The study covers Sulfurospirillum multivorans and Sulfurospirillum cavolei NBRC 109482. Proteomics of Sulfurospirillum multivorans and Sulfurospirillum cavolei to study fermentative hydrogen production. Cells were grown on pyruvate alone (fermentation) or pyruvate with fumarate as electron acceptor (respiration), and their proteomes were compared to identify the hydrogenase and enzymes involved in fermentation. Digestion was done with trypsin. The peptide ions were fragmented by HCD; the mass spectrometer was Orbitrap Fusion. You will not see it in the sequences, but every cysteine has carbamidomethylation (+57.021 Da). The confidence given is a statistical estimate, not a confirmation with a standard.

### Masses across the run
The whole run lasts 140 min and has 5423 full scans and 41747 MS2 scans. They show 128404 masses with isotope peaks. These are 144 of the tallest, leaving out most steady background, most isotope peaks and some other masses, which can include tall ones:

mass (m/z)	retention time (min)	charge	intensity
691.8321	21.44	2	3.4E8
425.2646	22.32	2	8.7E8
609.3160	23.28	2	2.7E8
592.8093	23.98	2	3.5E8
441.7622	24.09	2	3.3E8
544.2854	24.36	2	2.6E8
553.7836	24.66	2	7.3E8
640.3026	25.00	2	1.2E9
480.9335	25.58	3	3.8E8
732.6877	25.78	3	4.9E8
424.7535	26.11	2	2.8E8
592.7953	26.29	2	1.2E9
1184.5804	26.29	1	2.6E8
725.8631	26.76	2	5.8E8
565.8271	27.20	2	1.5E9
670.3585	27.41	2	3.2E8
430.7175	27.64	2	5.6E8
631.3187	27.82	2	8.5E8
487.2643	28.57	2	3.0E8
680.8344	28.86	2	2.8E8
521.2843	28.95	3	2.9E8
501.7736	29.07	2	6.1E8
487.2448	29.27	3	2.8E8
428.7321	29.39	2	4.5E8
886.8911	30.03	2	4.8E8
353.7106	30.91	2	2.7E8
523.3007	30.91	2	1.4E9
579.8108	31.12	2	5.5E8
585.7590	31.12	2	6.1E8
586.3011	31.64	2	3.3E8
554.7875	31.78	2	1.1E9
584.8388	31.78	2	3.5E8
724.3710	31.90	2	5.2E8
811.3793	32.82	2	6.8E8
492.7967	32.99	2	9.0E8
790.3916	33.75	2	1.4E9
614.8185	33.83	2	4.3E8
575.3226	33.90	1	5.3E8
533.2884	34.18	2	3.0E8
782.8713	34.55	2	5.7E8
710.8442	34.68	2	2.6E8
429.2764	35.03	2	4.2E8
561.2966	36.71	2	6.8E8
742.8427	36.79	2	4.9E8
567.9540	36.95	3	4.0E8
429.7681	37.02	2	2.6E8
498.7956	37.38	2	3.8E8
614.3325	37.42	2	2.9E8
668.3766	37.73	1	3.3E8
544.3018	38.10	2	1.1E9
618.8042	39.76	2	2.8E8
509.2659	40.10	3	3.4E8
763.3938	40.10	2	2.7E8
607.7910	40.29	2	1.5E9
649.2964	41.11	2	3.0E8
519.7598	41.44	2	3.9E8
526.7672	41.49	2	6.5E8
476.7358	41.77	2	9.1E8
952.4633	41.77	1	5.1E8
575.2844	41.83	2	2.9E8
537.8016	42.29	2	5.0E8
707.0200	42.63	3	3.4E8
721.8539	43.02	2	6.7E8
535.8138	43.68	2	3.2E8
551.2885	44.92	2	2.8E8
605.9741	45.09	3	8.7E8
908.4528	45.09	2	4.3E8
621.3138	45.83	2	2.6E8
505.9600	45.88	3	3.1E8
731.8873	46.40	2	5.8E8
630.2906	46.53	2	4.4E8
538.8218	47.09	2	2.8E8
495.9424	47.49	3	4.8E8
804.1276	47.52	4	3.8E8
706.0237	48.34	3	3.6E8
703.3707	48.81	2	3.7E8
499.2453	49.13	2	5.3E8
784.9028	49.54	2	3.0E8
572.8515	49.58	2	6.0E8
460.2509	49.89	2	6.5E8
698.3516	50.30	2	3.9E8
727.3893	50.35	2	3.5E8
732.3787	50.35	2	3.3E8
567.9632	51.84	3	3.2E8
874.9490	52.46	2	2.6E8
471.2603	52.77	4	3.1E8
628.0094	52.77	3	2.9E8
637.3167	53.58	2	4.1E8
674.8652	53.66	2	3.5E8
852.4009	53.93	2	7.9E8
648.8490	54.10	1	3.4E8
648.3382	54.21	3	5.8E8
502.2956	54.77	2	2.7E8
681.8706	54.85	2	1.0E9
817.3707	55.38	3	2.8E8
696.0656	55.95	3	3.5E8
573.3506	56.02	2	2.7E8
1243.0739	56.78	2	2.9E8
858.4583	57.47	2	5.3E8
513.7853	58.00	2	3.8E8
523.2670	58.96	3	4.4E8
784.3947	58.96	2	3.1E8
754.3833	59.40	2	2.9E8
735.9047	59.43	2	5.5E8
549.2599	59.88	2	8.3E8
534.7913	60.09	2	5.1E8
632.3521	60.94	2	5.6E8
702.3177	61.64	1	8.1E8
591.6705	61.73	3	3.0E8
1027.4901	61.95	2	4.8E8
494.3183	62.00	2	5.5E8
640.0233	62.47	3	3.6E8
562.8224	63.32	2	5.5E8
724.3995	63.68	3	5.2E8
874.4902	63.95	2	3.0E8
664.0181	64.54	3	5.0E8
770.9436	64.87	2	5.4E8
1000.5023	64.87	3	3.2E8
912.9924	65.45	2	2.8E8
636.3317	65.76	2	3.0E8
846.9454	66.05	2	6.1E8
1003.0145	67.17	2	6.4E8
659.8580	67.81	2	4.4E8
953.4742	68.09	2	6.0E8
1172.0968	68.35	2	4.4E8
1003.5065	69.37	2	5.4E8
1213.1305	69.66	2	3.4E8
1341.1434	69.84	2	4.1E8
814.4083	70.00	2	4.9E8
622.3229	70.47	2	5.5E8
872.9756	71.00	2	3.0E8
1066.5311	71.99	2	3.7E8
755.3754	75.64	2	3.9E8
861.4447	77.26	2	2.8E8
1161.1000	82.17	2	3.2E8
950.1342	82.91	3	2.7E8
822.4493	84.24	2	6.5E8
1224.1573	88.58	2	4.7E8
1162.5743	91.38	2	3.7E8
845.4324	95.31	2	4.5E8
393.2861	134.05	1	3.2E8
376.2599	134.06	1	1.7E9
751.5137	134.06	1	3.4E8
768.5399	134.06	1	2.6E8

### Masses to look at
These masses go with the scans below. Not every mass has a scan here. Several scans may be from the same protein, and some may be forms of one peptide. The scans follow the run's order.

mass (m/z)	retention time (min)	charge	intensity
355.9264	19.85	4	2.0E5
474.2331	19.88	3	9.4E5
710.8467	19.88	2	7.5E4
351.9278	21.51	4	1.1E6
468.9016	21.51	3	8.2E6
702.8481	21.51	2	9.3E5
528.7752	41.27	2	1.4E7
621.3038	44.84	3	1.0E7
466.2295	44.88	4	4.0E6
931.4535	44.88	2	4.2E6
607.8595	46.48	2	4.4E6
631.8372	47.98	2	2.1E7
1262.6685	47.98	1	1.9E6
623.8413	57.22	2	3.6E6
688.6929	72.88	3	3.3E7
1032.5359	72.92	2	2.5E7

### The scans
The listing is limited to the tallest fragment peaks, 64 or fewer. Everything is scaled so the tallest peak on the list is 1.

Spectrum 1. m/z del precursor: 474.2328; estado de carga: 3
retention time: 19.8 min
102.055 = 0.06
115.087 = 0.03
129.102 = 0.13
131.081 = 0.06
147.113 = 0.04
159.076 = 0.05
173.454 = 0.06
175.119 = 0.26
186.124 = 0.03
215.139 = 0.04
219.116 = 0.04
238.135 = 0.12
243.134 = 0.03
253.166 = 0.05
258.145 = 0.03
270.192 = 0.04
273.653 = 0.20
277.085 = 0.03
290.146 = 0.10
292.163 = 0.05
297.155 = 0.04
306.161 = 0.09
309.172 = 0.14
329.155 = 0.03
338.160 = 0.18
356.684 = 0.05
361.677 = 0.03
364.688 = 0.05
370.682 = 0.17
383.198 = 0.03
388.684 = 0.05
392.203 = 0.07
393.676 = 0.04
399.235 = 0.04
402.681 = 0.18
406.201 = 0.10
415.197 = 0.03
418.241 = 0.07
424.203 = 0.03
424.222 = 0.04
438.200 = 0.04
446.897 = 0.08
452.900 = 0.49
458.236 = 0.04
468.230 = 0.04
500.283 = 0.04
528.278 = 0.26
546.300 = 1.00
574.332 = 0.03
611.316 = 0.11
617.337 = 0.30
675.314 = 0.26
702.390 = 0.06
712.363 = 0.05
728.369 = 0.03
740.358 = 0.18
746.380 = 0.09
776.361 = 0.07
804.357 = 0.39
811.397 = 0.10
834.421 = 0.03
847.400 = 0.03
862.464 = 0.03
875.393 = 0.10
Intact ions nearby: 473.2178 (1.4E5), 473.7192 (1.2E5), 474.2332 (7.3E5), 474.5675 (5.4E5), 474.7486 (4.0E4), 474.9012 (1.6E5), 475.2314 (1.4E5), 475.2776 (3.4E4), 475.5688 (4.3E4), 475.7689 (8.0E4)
Fragment annotation: immonium E = 102.055, y(1) = 175.119, int GK = 186.124, y(4)(2+) = 238.135, b(2)-NH3 = 253.166, b(2) = 270.192, y(5)(2+) = 273.653, int EM[+15.9949] = 277.085, y(2) = 290.146, y(6)(2+) = 309.172, b(5)-H2O(2+) = 329.155, b(5)(2+) = 338.160, y(7)-H2O(2+) = 364.688, b(6)-H2O(2+) = 393.676, b(3) = 399.235, b(6)(2+) = 402.681, int REE = 415.197, y(3) = 418.241, b(7)(2+) = 438.200, parent-CH4SO(3+) = 452.900, y(4)-NH3 = 458.236, parent-H2O(3+) = 468.230, a(4) = 500.283, b(4) = 528.278, y(5) = 546.300, b(5)-CH4SO = 611.316, y(6) = 617.337, b(5) = 675.314, y(7)-H2O = 728.369, b(6)-CH4SO = 740.358, y(7) = 746.380, a(6) = 776.361, b(6) = 804.357, b(7)-CH4SO = 811.397, a(7) = 847.400, b(7) = 875.393
Top hit: LREEM[+15.9949]EAAGKDR, 0.99
Protein: Fumarate reductase flavoprotein subunit (frdA, A0AA86AJI6)

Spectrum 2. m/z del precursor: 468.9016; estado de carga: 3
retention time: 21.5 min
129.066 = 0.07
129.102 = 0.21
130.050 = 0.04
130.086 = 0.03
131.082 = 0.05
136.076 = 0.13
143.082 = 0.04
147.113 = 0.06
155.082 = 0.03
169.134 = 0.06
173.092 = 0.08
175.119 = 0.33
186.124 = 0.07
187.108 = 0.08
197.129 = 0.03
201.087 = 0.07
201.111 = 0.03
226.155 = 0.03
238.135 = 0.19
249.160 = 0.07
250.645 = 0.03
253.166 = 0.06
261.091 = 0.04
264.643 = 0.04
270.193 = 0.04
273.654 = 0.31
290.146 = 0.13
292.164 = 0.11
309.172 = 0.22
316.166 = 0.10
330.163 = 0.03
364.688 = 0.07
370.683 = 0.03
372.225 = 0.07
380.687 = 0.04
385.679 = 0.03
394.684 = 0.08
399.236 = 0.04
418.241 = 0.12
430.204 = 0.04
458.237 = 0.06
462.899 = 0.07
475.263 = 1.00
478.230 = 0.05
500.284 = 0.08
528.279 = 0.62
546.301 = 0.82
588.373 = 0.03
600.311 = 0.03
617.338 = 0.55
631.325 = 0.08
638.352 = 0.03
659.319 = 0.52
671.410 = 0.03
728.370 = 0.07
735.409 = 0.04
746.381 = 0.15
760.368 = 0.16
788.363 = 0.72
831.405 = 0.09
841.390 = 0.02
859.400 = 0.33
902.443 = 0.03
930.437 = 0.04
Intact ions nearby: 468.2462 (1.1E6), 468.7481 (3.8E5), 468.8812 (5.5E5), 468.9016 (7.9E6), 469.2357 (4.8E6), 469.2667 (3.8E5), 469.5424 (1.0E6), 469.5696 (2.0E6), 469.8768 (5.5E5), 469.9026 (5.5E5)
Relative to scan 1, this peptide measures about 15.99 Da lighter. Shared peaks include that scan's y(2), y(3), y(4)(2+), y(5), y(5)(2+), y(6), y(6)(2+) and y(7). Moved by the same mass, divided by the ion's charge: scan 1's b(5) to 659.319, b(5)(2+) to 330.163, b(6) to 788.363, b(6)(2+) to 394.684, b(7) to 859.400.
Fragment annotation: int AG = 129.066, int AA = 143.082, int EA-CO = 173.092, y(1) = 175.119, int GK = 186.124, int EA = 201.087, y(3)-NH3(2+) = 201.111, y(4)(2+) = 238.135, b(2)-NH3 = 253.166, int EM = 261.091, b(4)(2+) = 264.643, b(2) = 270.193, y(5)(2+) = 273.654, y(2) = 290.146, y(6)(2+) = 309.172, b(5)(2+) = 330.163, y(7)-H2O(2+) = 364.688, b(6)-H2O(2+) = 385.679, b(6)(2+) = 394.684, b(3) = 399.236, y(3) = 418.241, b(7)(2+) = 430.204, y(4)-NH3 = 458.237, parent-H2O(3+) = 462.899, y(4) = 475.263, a(4) = 500.284, b(4) = 528.279, y(5) = 546.301, y(6)-NH3 = 600.311, y(6) = 617.338, a(5) = 631.325, b(5) = 659.319, y(7)-H2O = 728.370, y(7) = 746.381, a(6) = 760.368, b(6) = 788.363, a(7) = 831.405, b(7)-H2O = 841.390, b(7) = 859.400, a(8) = 902.443, b(8) = 930.437
Top hit: LREEMEAAGKDR, 0.99
Protein: Fumarate reductase flavoprotein subunit (frdA, A0AA86AJI6)

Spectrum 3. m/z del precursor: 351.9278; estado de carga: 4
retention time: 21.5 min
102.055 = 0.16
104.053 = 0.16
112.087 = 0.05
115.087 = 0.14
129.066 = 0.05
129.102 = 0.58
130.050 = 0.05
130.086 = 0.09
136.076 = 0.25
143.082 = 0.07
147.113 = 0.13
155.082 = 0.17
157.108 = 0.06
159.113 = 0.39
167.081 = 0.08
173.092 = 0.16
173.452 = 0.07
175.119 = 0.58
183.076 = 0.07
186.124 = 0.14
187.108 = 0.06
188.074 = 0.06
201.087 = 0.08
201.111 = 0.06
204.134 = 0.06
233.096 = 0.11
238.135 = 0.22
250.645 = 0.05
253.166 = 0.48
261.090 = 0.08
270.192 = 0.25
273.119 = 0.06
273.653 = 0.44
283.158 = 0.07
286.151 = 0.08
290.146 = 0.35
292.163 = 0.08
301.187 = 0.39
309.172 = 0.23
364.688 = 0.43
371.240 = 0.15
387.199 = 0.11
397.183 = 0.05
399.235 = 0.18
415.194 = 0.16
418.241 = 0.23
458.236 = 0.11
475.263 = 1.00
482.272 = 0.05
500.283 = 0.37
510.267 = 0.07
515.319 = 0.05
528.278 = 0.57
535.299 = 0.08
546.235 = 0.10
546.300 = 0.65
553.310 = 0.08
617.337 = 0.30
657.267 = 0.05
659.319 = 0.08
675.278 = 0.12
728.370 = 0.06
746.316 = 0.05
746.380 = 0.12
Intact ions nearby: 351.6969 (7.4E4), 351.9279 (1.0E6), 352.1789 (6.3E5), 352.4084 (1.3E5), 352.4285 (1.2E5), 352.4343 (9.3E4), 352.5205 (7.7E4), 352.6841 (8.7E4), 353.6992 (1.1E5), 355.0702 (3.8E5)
Same neutral mass as scan 2, in a different charge state and at about the same time. Shared peaks include that scan's y(3), y(4), y(4)(2+), y(5), y(5)(2+), y(6), y(6)(2+) and y(7).
Fragment annotation: immonium E = 102.055, immonium M = 104.053, immonium R-NH3 = 112.087, int AA-CO = 115.087, int AG = 129.066, int AA = 143.082, y(1)-H2O = 157.108, int EA-CO = 173.092, y(1) = 175.119, int EA-H2O = 183.076, int GK = 186.124, int EA = 201.087, y(3)-NH3(2+) = 201.111, int EM-CO = 233.096, y(4)(2+) = 238.135, b(2)-NH3 = 253.166, int EM = 261.090, b(2) = 270.192, y(2)-NH3 = 273.119, y(5)(2+) = 273.653, int RE = 286.151, y(2) = 290.146, y(6)(2+) = 309.172, y(7)-H2O(2+) = 364.688, a(3) = 371.240, int REE-H2O = 397.183, b(3) = 399.235, int REE = 415.194, y(3) = 418.241, y(4)-NH3 = 458.236, y(4) = 475.263, a(4) = 500.283, b(4)-H2O = 510.267, b(4) = 528.278, int REEM = 546.235, y(5) = 546.300, y(6) = 617.337, b(5) = 659.319, y(7)-H2O = 728.370, y(7) = 746.380
Top hit: LREEMEAAGKDR, 0.99
Protein: Fumarate reductase flavoprotein subunit (frdA, A0AA86AJI6)

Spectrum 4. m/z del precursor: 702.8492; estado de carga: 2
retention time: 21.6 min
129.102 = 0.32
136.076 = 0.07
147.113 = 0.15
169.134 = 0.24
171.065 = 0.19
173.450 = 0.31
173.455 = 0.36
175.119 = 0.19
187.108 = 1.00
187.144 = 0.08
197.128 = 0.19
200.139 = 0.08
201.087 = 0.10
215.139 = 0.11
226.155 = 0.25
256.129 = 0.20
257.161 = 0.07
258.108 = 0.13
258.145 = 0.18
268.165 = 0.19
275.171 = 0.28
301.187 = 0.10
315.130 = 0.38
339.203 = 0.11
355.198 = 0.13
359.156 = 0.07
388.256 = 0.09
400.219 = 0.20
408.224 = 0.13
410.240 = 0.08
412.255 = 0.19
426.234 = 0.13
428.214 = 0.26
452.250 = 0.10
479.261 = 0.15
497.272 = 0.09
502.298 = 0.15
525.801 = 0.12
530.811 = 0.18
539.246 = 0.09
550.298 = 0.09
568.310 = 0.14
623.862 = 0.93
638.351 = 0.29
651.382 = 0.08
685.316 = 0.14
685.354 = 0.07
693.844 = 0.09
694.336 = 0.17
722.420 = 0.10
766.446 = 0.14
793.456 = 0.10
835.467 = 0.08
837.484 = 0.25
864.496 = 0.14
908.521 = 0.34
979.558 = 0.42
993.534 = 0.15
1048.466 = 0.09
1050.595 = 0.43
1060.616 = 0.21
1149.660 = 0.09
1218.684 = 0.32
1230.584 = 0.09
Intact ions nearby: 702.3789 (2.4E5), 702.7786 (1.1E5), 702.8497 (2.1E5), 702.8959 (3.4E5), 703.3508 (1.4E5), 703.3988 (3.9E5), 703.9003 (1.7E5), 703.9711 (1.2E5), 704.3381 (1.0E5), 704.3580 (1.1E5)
Fragment annotation: y(1) = 175.119, parent-H2O(2+) = 693.844, parent-NH3(2+) = 694.336, b(11) = 1230.584
Top hit: LREEMEAAGKDR, 0.40
Protein: Fumarate reductase flavoprotein subunit (frdA, A0AA86AJI6), if the peptide is right

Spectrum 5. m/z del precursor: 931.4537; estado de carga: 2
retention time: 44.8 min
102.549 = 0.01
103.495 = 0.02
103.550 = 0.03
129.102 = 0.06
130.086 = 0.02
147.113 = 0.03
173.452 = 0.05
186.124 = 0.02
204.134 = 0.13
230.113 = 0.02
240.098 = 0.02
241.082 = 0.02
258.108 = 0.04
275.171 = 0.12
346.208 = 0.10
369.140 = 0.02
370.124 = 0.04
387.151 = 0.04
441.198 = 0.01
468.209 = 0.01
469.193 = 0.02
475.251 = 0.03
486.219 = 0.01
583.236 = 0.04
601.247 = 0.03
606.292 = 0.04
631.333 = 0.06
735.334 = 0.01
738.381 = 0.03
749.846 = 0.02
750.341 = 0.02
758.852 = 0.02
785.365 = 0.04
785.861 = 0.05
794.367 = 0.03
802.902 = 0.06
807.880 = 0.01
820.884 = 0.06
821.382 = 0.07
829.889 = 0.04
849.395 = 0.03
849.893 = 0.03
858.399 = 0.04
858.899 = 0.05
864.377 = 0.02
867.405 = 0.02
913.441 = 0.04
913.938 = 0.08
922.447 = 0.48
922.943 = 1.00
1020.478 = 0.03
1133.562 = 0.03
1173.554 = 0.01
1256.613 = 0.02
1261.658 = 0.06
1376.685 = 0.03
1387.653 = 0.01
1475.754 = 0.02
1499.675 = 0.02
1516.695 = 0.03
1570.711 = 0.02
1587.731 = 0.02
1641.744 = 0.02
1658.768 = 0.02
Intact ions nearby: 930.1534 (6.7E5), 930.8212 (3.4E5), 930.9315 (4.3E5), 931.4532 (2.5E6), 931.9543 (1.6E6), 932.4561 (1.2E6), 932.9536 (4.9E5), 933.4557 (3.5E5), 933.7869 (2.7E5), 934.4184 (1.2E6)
Fragment annotation: y(1)-H2O = 129.102, y(1)-NH3 = 130.086, y(1) = 147.113, y(2)-H2O = 186.124, y(2) = 204.134, a(2) = 230.113, b(2)-H2O = 240.098, b(2)-NH3 = 241.082, b(2) = 258.108, y(3) = 275.171, y(4) = 346.208, b(3)-H2O = 369.140, b(3)-NH3 = 370.124, b(3) = 387.151, b(4)-H2O = 468.209, b(4)-NH3 = 469.193, y(5) = 475.251, b(4) = 486.219, b(5)-H2O = 583.236, b(5) = 601.247, y(6) = 606.292, y(11)(2+) = 631.333, y(7) = 735.334, y(13)(2+) = 738.381, b(12)-H2O(2+) = 749.846, b(12)-NH3(2+) = 750.341, b(12)(2+) = 758.852, b(13)-H2O(2+) = 785.365, b(13)-NH3(2+) = 785.861, b(13)(2+) = 794.367, y(14)(2+) = 802.902, b(14)-H2O(2+) = 820.884, b(14)-NH3(2+) = 821.382, b(14)(2+) = 829.889, b(15)-H2O(2+) = 849.395, b(15)-NH3(2+) = 849.893, b(15)(2+) = 858.399, b(15)(2+) 13C = 858.899, y(8) = 864.377, parent-H2O(2+) = 922.447, parent-NH3(2+) = 922.943, y(9) = 1020.478, y(10) = 1133.562, b(10) = 1256.613, y(11) = 1261.658, y(12) = 1376.685, b(11) = 1387.653, y(13) = 1475.754, b(12)-NH3 = 1499.675, b(12) = 1516.695, b(13)-NH3 = 1570.711, b(13) = 1587.731, b(14)-NH3 = 1641.744, b(14) = 1658.768
Top hit: QEEVDKLREEMEAAGK, 0.99
Protein: Fumarate reductase flavoprotein subunit (frdA, A0AA86AJI6)

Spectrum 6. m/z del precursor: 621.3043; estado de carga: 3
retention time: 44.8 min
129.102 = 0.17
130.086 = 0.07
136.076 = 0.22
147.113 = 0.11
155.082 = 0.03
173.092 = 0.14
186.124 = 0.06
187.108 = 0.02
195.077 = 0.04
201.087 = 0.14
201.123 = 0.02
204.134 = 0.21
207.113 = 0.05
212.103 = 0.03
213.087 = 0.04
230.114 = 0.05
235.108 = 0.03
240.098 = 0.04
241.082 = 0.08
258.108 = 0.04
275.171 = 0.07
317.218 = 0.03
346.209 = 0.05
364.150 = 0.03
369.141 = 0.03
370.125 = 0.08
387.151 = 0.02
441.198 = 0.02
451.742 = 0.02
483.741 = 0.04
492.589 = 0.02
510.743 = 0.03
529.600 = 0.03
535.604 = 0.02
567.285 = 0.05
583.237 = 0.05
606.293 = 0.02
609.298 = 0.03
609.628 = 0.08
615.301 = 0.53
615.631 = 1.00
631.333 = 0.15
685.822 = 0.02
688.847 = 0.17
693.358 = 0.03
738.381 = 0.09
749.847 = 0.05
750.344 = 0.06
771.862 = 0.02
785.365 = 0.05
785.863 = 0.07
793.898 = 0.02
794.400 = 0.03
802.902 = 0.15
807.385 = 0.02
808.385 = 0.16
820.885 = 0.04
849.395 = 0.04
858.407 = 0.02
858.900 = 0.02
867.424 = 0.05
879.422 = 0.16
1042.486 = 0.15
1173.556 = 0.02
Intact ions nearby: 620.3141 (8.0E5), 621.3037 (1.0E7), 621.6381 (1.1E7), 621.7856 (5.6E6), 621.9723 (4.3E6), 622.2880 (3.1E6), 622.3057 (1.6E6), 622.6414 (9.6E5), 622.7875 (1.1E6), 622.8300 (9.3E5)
The same neutral mass as scan 5, in a different charge state and at about the same time. The peaks in common include that scan's y(1), y(2), y(3), y(4), y(6), y(11)(2+), y(13)(2+) and y(14)(2+).
Fragment annotation: y(1)-H2O = 129.102, y(1)-NH3 = 130.086, y(1) = 147.113, int EA-CO = 173.092, y(2)-H2O = 186.124, y(2)-NH3 = 187.108, int EA = 201.087, y(2) = 204.134, a(2) = 230.114, b(2)-H2O = 240.098, b(2)-NH3 = 241.082, b(2) = 258.108, y(3) = 275.171, y(4) = 346.209, b(3)-H2O = 369.141, b(3)-NH3 = 370.125, b(3) = 387.151, y(13)(3+) = 492.589, y(9)(2+) = 510.743, y(14)(3+) = 535.604, y(10)(2+) = 567.285, b(5)-H2O = 583.237, y(6) = 606.293, parent-H2O(3+) = 615.301, parent-NH3(3+) = 615.631, y(11)(2+) = 631.333, b(11)-NH3(2+) = 685.822, y(12)(2+) = 688.847, y(13)(2+) = 738.381, b(12)-H2O(2+) = 749.847, b(12)-NH3(2+) = 750.344, b(13)-H2O(2+) = 785.365, b(13)-NH3(2+) = 785.863, y(14)-H2O(2+) = 793.898, y(14)-H2O(2+) 13C = 794.400, y(14)(2+) = 802.902, b(14)-H2O(2+) = 820.885, b(15)-H2O(2+) = 849.395, b(15)(2+) = 858.407, y(15)(2+) = 867.424
Top hit: QEEVDKLREEMEAAGK, 0.99
Protein: Fumarate reductase flavoprotein subunit (frdA, A0AA86AJI6)

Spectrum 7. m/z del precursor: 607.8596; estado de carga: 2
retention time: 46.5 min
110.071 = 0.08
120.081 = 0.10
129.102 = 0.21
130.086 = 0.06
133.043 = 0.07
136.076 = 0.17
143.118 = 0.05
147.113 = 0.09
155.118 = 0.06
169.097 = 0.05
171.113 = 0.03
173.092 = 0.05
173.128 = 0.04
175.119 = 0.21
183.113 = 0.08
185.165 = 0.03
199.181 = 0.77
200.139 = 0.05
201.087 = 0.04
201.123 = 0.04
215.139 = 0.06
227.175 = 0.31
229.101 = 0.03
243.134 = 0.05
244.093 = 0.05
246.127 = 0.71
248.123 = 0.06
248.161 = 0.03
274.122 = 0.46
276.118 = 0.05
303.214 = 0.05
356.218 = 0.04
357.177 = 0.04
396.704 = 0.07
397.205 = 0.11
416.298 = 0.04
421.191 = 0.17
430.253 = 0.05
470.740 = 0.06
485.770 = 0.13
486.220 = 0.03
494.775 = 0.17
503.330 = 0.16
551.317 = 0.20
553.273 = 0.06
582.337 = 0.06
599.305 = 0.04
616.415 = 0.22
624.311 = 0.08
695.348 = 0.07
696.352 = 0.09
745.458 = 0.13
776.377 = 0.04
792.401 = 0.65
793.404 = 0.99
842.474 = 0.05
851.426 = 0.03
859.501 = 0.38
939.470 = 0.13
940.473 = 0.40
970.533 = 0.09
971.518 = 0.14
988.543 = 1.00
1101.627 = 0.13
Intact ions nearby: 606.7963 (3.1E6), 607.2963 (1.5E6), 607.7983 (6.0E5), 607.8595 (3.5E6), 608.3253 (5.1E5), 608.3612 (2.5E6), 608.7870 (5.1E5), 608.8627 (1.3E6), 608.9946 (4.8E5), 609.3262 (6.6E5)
Fragment annotation: int LS-CO = 173.128, y(1) = 175.119, int LS-H2O = 183.113, a(2) = 199.181, int LS = 201.123, int IE-CO = 215.139, b(2) = 227.175, int IE = 243.134, int EN = 244.093, y(2) = 303.214, b(3) = 356.218, int IEN = 357.177, y(3) = 416.298, y(7)(2+) = 430.253, y(8)-H2O(2+) = 485.770, int IENE = 486.220, y(8)(2+) = 494.775, y(4) = 503.330, y(9)(2+) = 551.317, b(5) = 599.305, y(5) = 616.415, y(6) = 745.458, y(7)-NH3 = 842.474, y(7) = 859.501, y(8)-H2O = 970.533, y(8)-NH3 = 971.518, y(8) = 988.543, y(9) = 1101.627
Top hit: IIENELSLKR, 0.99
Protein: Fumarate reductase flavoprotein subunit (frdA, A0AA86AJI6)

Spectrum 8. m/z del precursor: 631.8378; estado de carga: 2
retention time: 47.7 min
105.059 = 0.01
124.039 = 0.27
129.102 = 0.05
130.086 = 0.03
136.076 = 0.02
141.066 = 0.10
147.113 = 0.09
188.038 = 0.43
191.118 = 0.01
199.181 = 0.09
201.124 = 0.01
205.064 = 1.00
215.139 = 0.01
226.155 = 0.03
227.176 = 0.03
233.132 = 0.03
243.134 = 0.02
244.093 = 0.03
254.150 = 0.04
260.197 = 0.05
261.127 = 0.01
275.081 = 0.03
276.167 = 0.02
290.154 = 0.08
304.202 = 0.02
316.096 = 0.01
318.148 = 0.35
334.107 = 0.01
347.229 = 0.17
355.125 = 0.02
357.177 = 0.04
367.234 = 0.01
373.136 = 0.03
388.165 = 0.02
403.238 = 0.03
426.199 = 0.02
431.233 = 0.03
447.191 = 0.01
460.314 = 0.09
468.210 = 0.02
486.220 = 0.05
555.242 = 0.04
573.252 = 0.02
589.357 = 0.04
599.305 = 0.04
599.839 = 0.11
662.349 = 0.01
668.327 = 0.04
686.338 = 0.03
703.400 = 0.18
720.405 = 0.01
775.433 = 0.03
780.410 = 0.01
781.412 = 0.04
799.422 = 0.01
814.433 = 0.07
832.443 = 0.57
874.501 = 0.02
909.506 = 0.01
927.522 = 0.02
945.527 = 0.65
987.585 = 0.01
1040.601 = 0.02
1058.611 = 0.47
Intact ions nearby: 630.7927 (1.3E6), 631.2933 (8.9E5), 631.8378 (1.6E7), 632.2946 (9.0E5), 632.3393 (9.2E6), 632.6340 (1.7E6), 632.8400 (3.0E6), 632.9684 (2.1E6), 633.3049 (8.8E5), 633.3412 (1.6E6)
Fragment annotation: y(1)-H2O = 129.102, y(1)-NH3 = 130.086, b(2)-CH4SO = 141.066, y(1) = 147.113, int II-CO = 199.181, int LS = 201.124, b(2) = 205.064, int IE-CO = 215.139, int II = 227.176, int M[+15.9949]I-CO = 233.132, int IE = 243.134, int EN = 244.093, b(3)-CH4SO = 254.150, y(2) = 260.197, int M[+15.9949]I = 261.127, a(3) = 290.154, b(3) = 318.148, y(3) = 347.229, int ENE-H2O = 355.125, int IEN = 357.177, b(4)-CH4SO = 367.234, int ENE = 373.136, a(4) = 403.238, b(4) = 431.233, y(4) = 460.314, int IENE = 486.220, y(5) = 589.357, parent-CH4SO(2+) = 599.839, y(6) = 703.400, y(7)-H2O = 814.433, y(7) = 832.443, y(8)-H2O = 927.522, y(8) = 945.527, y(9)-H2O = 1040.601, y(9) = 1058.611
Top hit: GM[+15.9949]IIENELSLK, 0.99
Protein: Fumarate reductase flavoprotein subunit (frdA, A0AA86AJI6)

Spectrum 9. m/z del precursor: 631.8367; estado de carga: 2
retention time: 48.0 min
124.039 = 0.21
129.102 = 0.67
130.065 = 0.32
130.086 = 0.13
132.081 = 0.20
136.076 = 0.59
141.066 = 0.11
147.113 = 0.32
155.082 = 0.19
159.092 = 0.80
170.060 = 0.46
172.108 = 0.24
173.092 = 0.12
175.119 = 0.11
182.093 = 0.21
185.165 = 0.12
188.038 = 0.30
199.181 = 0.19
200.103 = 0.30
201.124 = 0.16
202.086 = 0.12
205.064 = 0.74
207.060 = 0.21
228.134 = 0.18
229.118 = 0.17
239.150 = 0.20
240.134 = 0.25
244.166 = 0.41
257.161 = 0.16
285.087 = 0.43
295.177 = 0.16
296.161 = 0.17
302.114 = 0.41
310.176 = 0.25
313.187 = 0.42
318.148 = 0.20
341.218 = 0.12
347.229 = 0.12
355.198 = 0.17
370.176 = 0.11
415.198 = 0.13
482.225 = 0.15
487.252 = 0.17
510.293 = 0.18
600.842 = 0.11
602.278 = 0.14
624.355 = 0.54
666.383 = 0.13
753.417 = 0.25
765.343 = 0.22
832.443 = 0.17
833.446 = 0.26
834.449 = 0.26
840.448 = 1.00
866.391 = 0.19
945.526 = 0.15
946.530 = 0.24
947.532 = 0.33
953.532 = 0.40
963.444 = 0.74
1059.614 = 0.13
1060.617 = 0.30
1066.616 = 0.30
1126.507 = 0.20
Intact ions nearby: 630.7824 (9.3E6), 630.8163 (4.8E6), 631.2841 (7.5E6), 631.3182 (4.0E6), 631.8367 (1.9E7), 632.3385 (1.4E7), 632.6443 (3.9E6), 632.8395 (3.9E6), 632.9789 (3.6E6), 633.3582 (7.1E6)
The same precursor as scan 8 and at about the same time. Recurring here: scan 8's b(2), b(3), y(1), y(3), y(7) and y(8).
Fragment annotation: y(1)-H2O = 129.102, y(1)-NH3 = 130.086, b(2)-CH4SO = 141.066, y(1) = 147.113, b(2) = 205.064, b(3) = 318.148, y(3) = 347.229, y(7) = 832.443, y(8) = 945.526
Top hit: GM[+15.9949]IIENELSLK, 0.90
Protein: Fumarate reductase flavoprotein subunit (frdA, A0AA86AJI6)
Likely interfering peptide: WDLVQKYPTYDDQPK (3+), giving y(2) = 244.166, b(2) = 302.114, b(3) = 415.198, y(4) = 487.252, y(5) = 602.278, y(6) = 765.343, y(7) = 866.391, y(8) = 963.444, y(9) = 1126.507

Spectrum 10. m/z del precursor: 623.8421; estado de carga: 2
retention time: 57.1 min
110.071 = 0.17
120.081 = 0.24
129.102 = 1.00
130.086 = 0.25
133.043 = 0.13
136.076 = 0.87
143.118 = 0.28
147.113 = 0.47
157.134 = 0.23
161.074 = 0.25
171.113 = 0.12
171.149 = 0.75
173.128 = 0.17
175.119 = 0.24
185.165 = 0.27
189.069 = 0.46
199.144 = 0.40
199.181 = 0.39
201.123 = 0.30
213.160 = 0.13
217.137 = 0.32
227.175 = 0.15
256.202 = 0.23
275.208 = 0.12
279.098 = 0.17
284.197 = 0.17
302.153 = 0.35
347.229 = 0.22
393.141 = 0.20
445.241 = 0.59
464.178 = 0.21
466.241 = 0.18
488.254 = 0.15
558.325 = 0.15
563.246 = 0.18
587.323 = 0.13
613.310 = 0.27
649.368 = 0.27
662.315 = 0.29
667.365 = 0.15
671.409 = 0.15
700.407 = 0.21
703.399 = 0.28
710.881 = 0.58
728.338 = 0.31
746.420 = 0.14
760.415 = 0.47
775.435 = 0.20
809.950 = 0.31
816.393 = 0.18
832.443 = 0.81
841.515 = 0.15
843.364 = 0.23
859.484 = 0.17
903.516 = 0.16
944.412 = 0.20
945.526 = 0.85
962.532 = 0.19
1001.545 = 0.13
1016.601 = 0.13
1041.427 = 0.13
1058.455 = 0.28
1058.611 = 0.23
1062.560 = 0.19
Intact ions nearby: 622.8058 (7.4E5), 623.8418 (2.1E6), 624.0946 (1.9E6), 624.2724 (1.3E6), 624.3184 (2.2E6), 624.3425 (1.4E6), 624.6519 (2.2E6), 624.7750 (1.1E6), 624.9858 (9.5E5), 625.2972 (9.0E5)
Against scan 9, the neutral mass is about 15.99 Da lighter. The peaks in common include scan 9's y(1), y(3), y(7) and y(8). Moved by the same mass: that scan's b(2) to 189.069, b(3) to 302.153.
Fragment annotation: y(1)-H2O = 129.102, y(1)-NH3 = 130.086, y(1) = 147.113, a(2) = 161.074, b(2) = 189.069, b(3) = 302.153, y(3) = 347.229, y(6) = 703.399, y(7) = 832.443, y(8) = 945.526, y(9) = 1058.611
Top hit: GMIIENELSLK, 0.99
Protein: Fumarate reductase flavoprotein subunit (frdA, A0AA86AJI6)

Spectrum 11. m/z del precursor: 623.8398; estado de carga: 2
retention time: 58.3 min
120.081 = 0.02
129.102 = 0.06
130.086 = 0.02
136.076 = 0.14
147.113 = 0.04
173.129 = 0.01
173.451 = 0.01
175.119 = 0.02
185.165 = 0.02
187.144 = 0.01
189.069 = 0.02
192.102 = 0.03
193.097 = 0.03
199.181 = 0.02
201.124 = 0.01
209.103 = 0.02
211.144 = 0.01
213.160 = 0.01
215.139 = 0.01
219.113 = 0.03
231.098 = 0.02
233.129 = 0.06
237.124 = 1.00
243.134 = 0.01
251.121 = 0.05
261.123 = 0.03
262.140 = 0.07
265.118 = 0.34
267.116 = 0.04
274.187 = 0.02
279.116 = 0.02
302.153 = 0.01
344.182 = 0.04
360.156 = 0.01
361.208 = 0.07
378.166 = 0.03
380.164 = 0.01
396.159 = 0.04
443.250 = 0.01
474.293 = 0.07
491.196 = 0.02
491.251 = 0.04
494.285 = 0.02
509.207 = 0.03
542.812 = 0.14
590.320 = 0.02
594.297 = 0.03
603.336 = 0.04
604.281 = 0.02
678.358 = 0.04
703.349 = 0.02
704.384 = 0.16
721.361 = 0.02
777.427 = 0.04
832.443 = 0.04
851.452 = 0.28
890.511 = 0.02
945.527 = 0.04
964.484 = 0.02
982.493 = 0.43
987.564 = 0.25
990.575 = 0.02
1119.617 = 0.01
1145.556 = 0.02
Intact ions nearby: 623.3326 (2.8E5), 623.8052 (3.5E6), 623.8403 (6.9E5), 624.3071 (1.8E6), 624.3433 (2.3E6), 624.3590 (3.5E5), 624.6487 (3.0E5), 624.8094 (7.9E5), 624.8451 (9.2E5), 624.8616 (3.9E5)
The same precursor as scan 10. The peaks in common include that scan's b(2), b(3), y(1), y(7) and y(8).
Fragment annotation: y(1)-H2O = 129.102, y(1)-NH3 = 130.086, y(1) = 147.113, b(2) = 189.069, b(3) = 302.153, y(7) = 832.443, y(8) = 945.527
Top hit: GMIIENELSLK, 0.90
Protein: Fumarate reductase flavoprotein subunit (frdA, A0AA86AJI6)
Likely interfering peptide: TYMFTELVDK (2+), giving y(2) = 262.140, b(2) = 265.118, y(3) = 361.208, b(3) = 396.159, y(4) = 474.293, y(5) = 603.336, y(6) = 704.384, y(7) = 851.452, y(8) = 982.493, y(9) = 1145.556

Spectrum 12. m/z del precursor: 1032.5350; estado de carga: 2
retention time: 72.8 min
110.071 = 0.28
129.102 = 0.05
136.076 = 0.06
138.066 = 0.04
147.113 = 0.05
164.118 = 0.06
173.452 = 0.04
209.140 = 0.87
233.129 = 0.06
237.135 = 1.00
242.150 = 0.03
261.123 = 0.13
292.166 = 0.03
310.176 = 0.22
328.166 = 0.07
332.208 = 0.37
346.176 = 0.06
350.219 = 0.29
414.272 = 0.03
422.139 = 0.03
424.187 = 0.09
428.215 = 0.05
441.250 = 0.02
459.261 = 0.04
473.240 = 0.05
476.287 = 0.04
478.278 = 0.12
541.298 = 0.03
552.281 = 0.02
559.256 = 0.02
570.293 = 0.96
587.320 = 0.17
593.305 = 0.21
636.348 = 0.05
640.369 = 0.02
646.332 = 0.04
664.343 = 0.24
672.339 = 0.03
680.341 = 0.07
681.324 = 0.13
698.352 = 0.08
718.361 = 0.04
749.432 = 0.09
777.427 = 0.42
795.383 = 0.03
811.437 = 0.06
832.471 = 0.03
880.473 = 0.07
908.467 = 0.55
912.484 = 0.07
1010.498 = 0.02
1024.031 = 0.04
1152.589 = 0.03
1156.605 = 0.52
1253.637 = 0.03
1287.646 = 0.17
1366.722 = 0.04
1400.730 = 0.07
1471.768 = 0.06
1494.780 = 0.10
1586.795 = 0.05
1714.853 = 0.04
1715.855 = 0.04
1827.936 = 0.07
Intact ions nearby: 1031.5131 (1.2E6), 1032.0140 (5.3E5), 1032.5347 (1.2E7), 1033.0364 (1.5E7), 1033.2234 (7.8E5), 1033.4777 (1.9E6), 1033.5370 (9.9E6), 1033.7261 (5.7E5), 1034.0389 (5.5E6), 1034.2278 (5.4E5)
Fragment annotation: immonium H = 110.071, y(1)-H2O = 129.102, immonium Y = 136.076, y(1) = 147.113, a(2) = 209.140, int PY-CO = 233.129, b(2) = 237.135, int IQ = 242.150, int PY = 261.123, y(2)-H2O = 292.166, y(2) = 310.176, int PFT-H2O = 328.166, b(3)-H2O = 332.208, int PFT = 346.176, b(3) = 350.219, int PYY = 424.187, int IQDA = 428.215, int PFTL = 459.261, y(3) = 473.240, b(4) = 478.278, y(4)-H2O = 552.281, y(4) = 570.293, int PFTLQ = 587.320, b(5) = 593.305, a(6) = 636.348, b(6)-H2O = 646.332, b(6) = 664.343, y(5)-NH3 = 681.324, y(5) = 698.352, a(7) = 749.432, b(7) = 777.427, y(6) = 811.437, a(8) = 880.473, b(8) = 908.467, y(7) = 912.484, parent-NH3(2+) = 1024.031, b(10) = 1152.589, y(9) = 1156.605, b(11) = 1253.637, y(10) = 1287.646, b(12) = 1366.722, y(11) = 1400.730, y(12) = 1471.768, b(13) = 1494.780, y(13) = 1586.795, y(14) = 1714.853, y(14) 13C = 1715.855, y(15) = 1827.936
Top hit: HVIQDALMPFTLQPYYK, 0.99
Protein: Fumarate reductase flavoprotein subunit (frdA, A0AA86AJI6)

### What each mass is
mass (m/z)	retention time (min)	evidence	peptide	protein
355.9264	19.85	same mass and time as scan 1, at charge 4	LREEM[+15.9949]EAAGKDR	frdA
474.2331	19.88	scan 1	LREEM[+15.9949]EAAGKDR	frdA
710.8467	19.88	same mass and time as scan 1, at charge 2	LREEM[+15.9949]EAAGKDR	frdA
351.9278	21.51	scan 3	LREEMEAAGKDR	frdA
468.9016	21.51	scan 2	LREEMEAAGKDR	frdA
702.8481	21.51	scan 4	LREEMEAAGKDR (only a guess)	frdA, if the peptide is right
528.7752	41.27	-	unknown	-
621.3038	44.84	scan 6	QEEVDKLREEMEAAGK	frdA
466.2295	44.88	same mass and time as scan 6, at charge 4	QEEVDKLREEMEAAGK	frdA
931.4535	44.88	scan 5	QEEVDKLREEMEAAGK	frdA
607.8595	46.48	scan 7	IIENELSLKR	frdA
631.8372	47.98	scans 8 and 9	GM[+15.9949]IIENELSLK	frdA
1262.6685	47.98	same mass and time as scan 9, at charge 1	GM[+15.9949]IIENELSLK	frdA
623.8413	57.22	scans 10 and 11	GMIIENELSLK	frdA
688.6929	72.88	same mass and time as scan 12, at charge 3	HVIQDALMPFTLQPYYK	frdA
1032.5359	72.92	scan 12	HVIQDALMPFTLQPYYK	frdA

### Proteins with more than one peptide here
- Scans 1, 2, 3, 5, 6, 7, 8, 9, 10, 11 and 12: 5 peptides of Fumarate reductase flavoprotein subunit (frdA, A0AA86AJI6). These scans cover residues 605-651 of its 661 residues. Scan 4 may belong here too.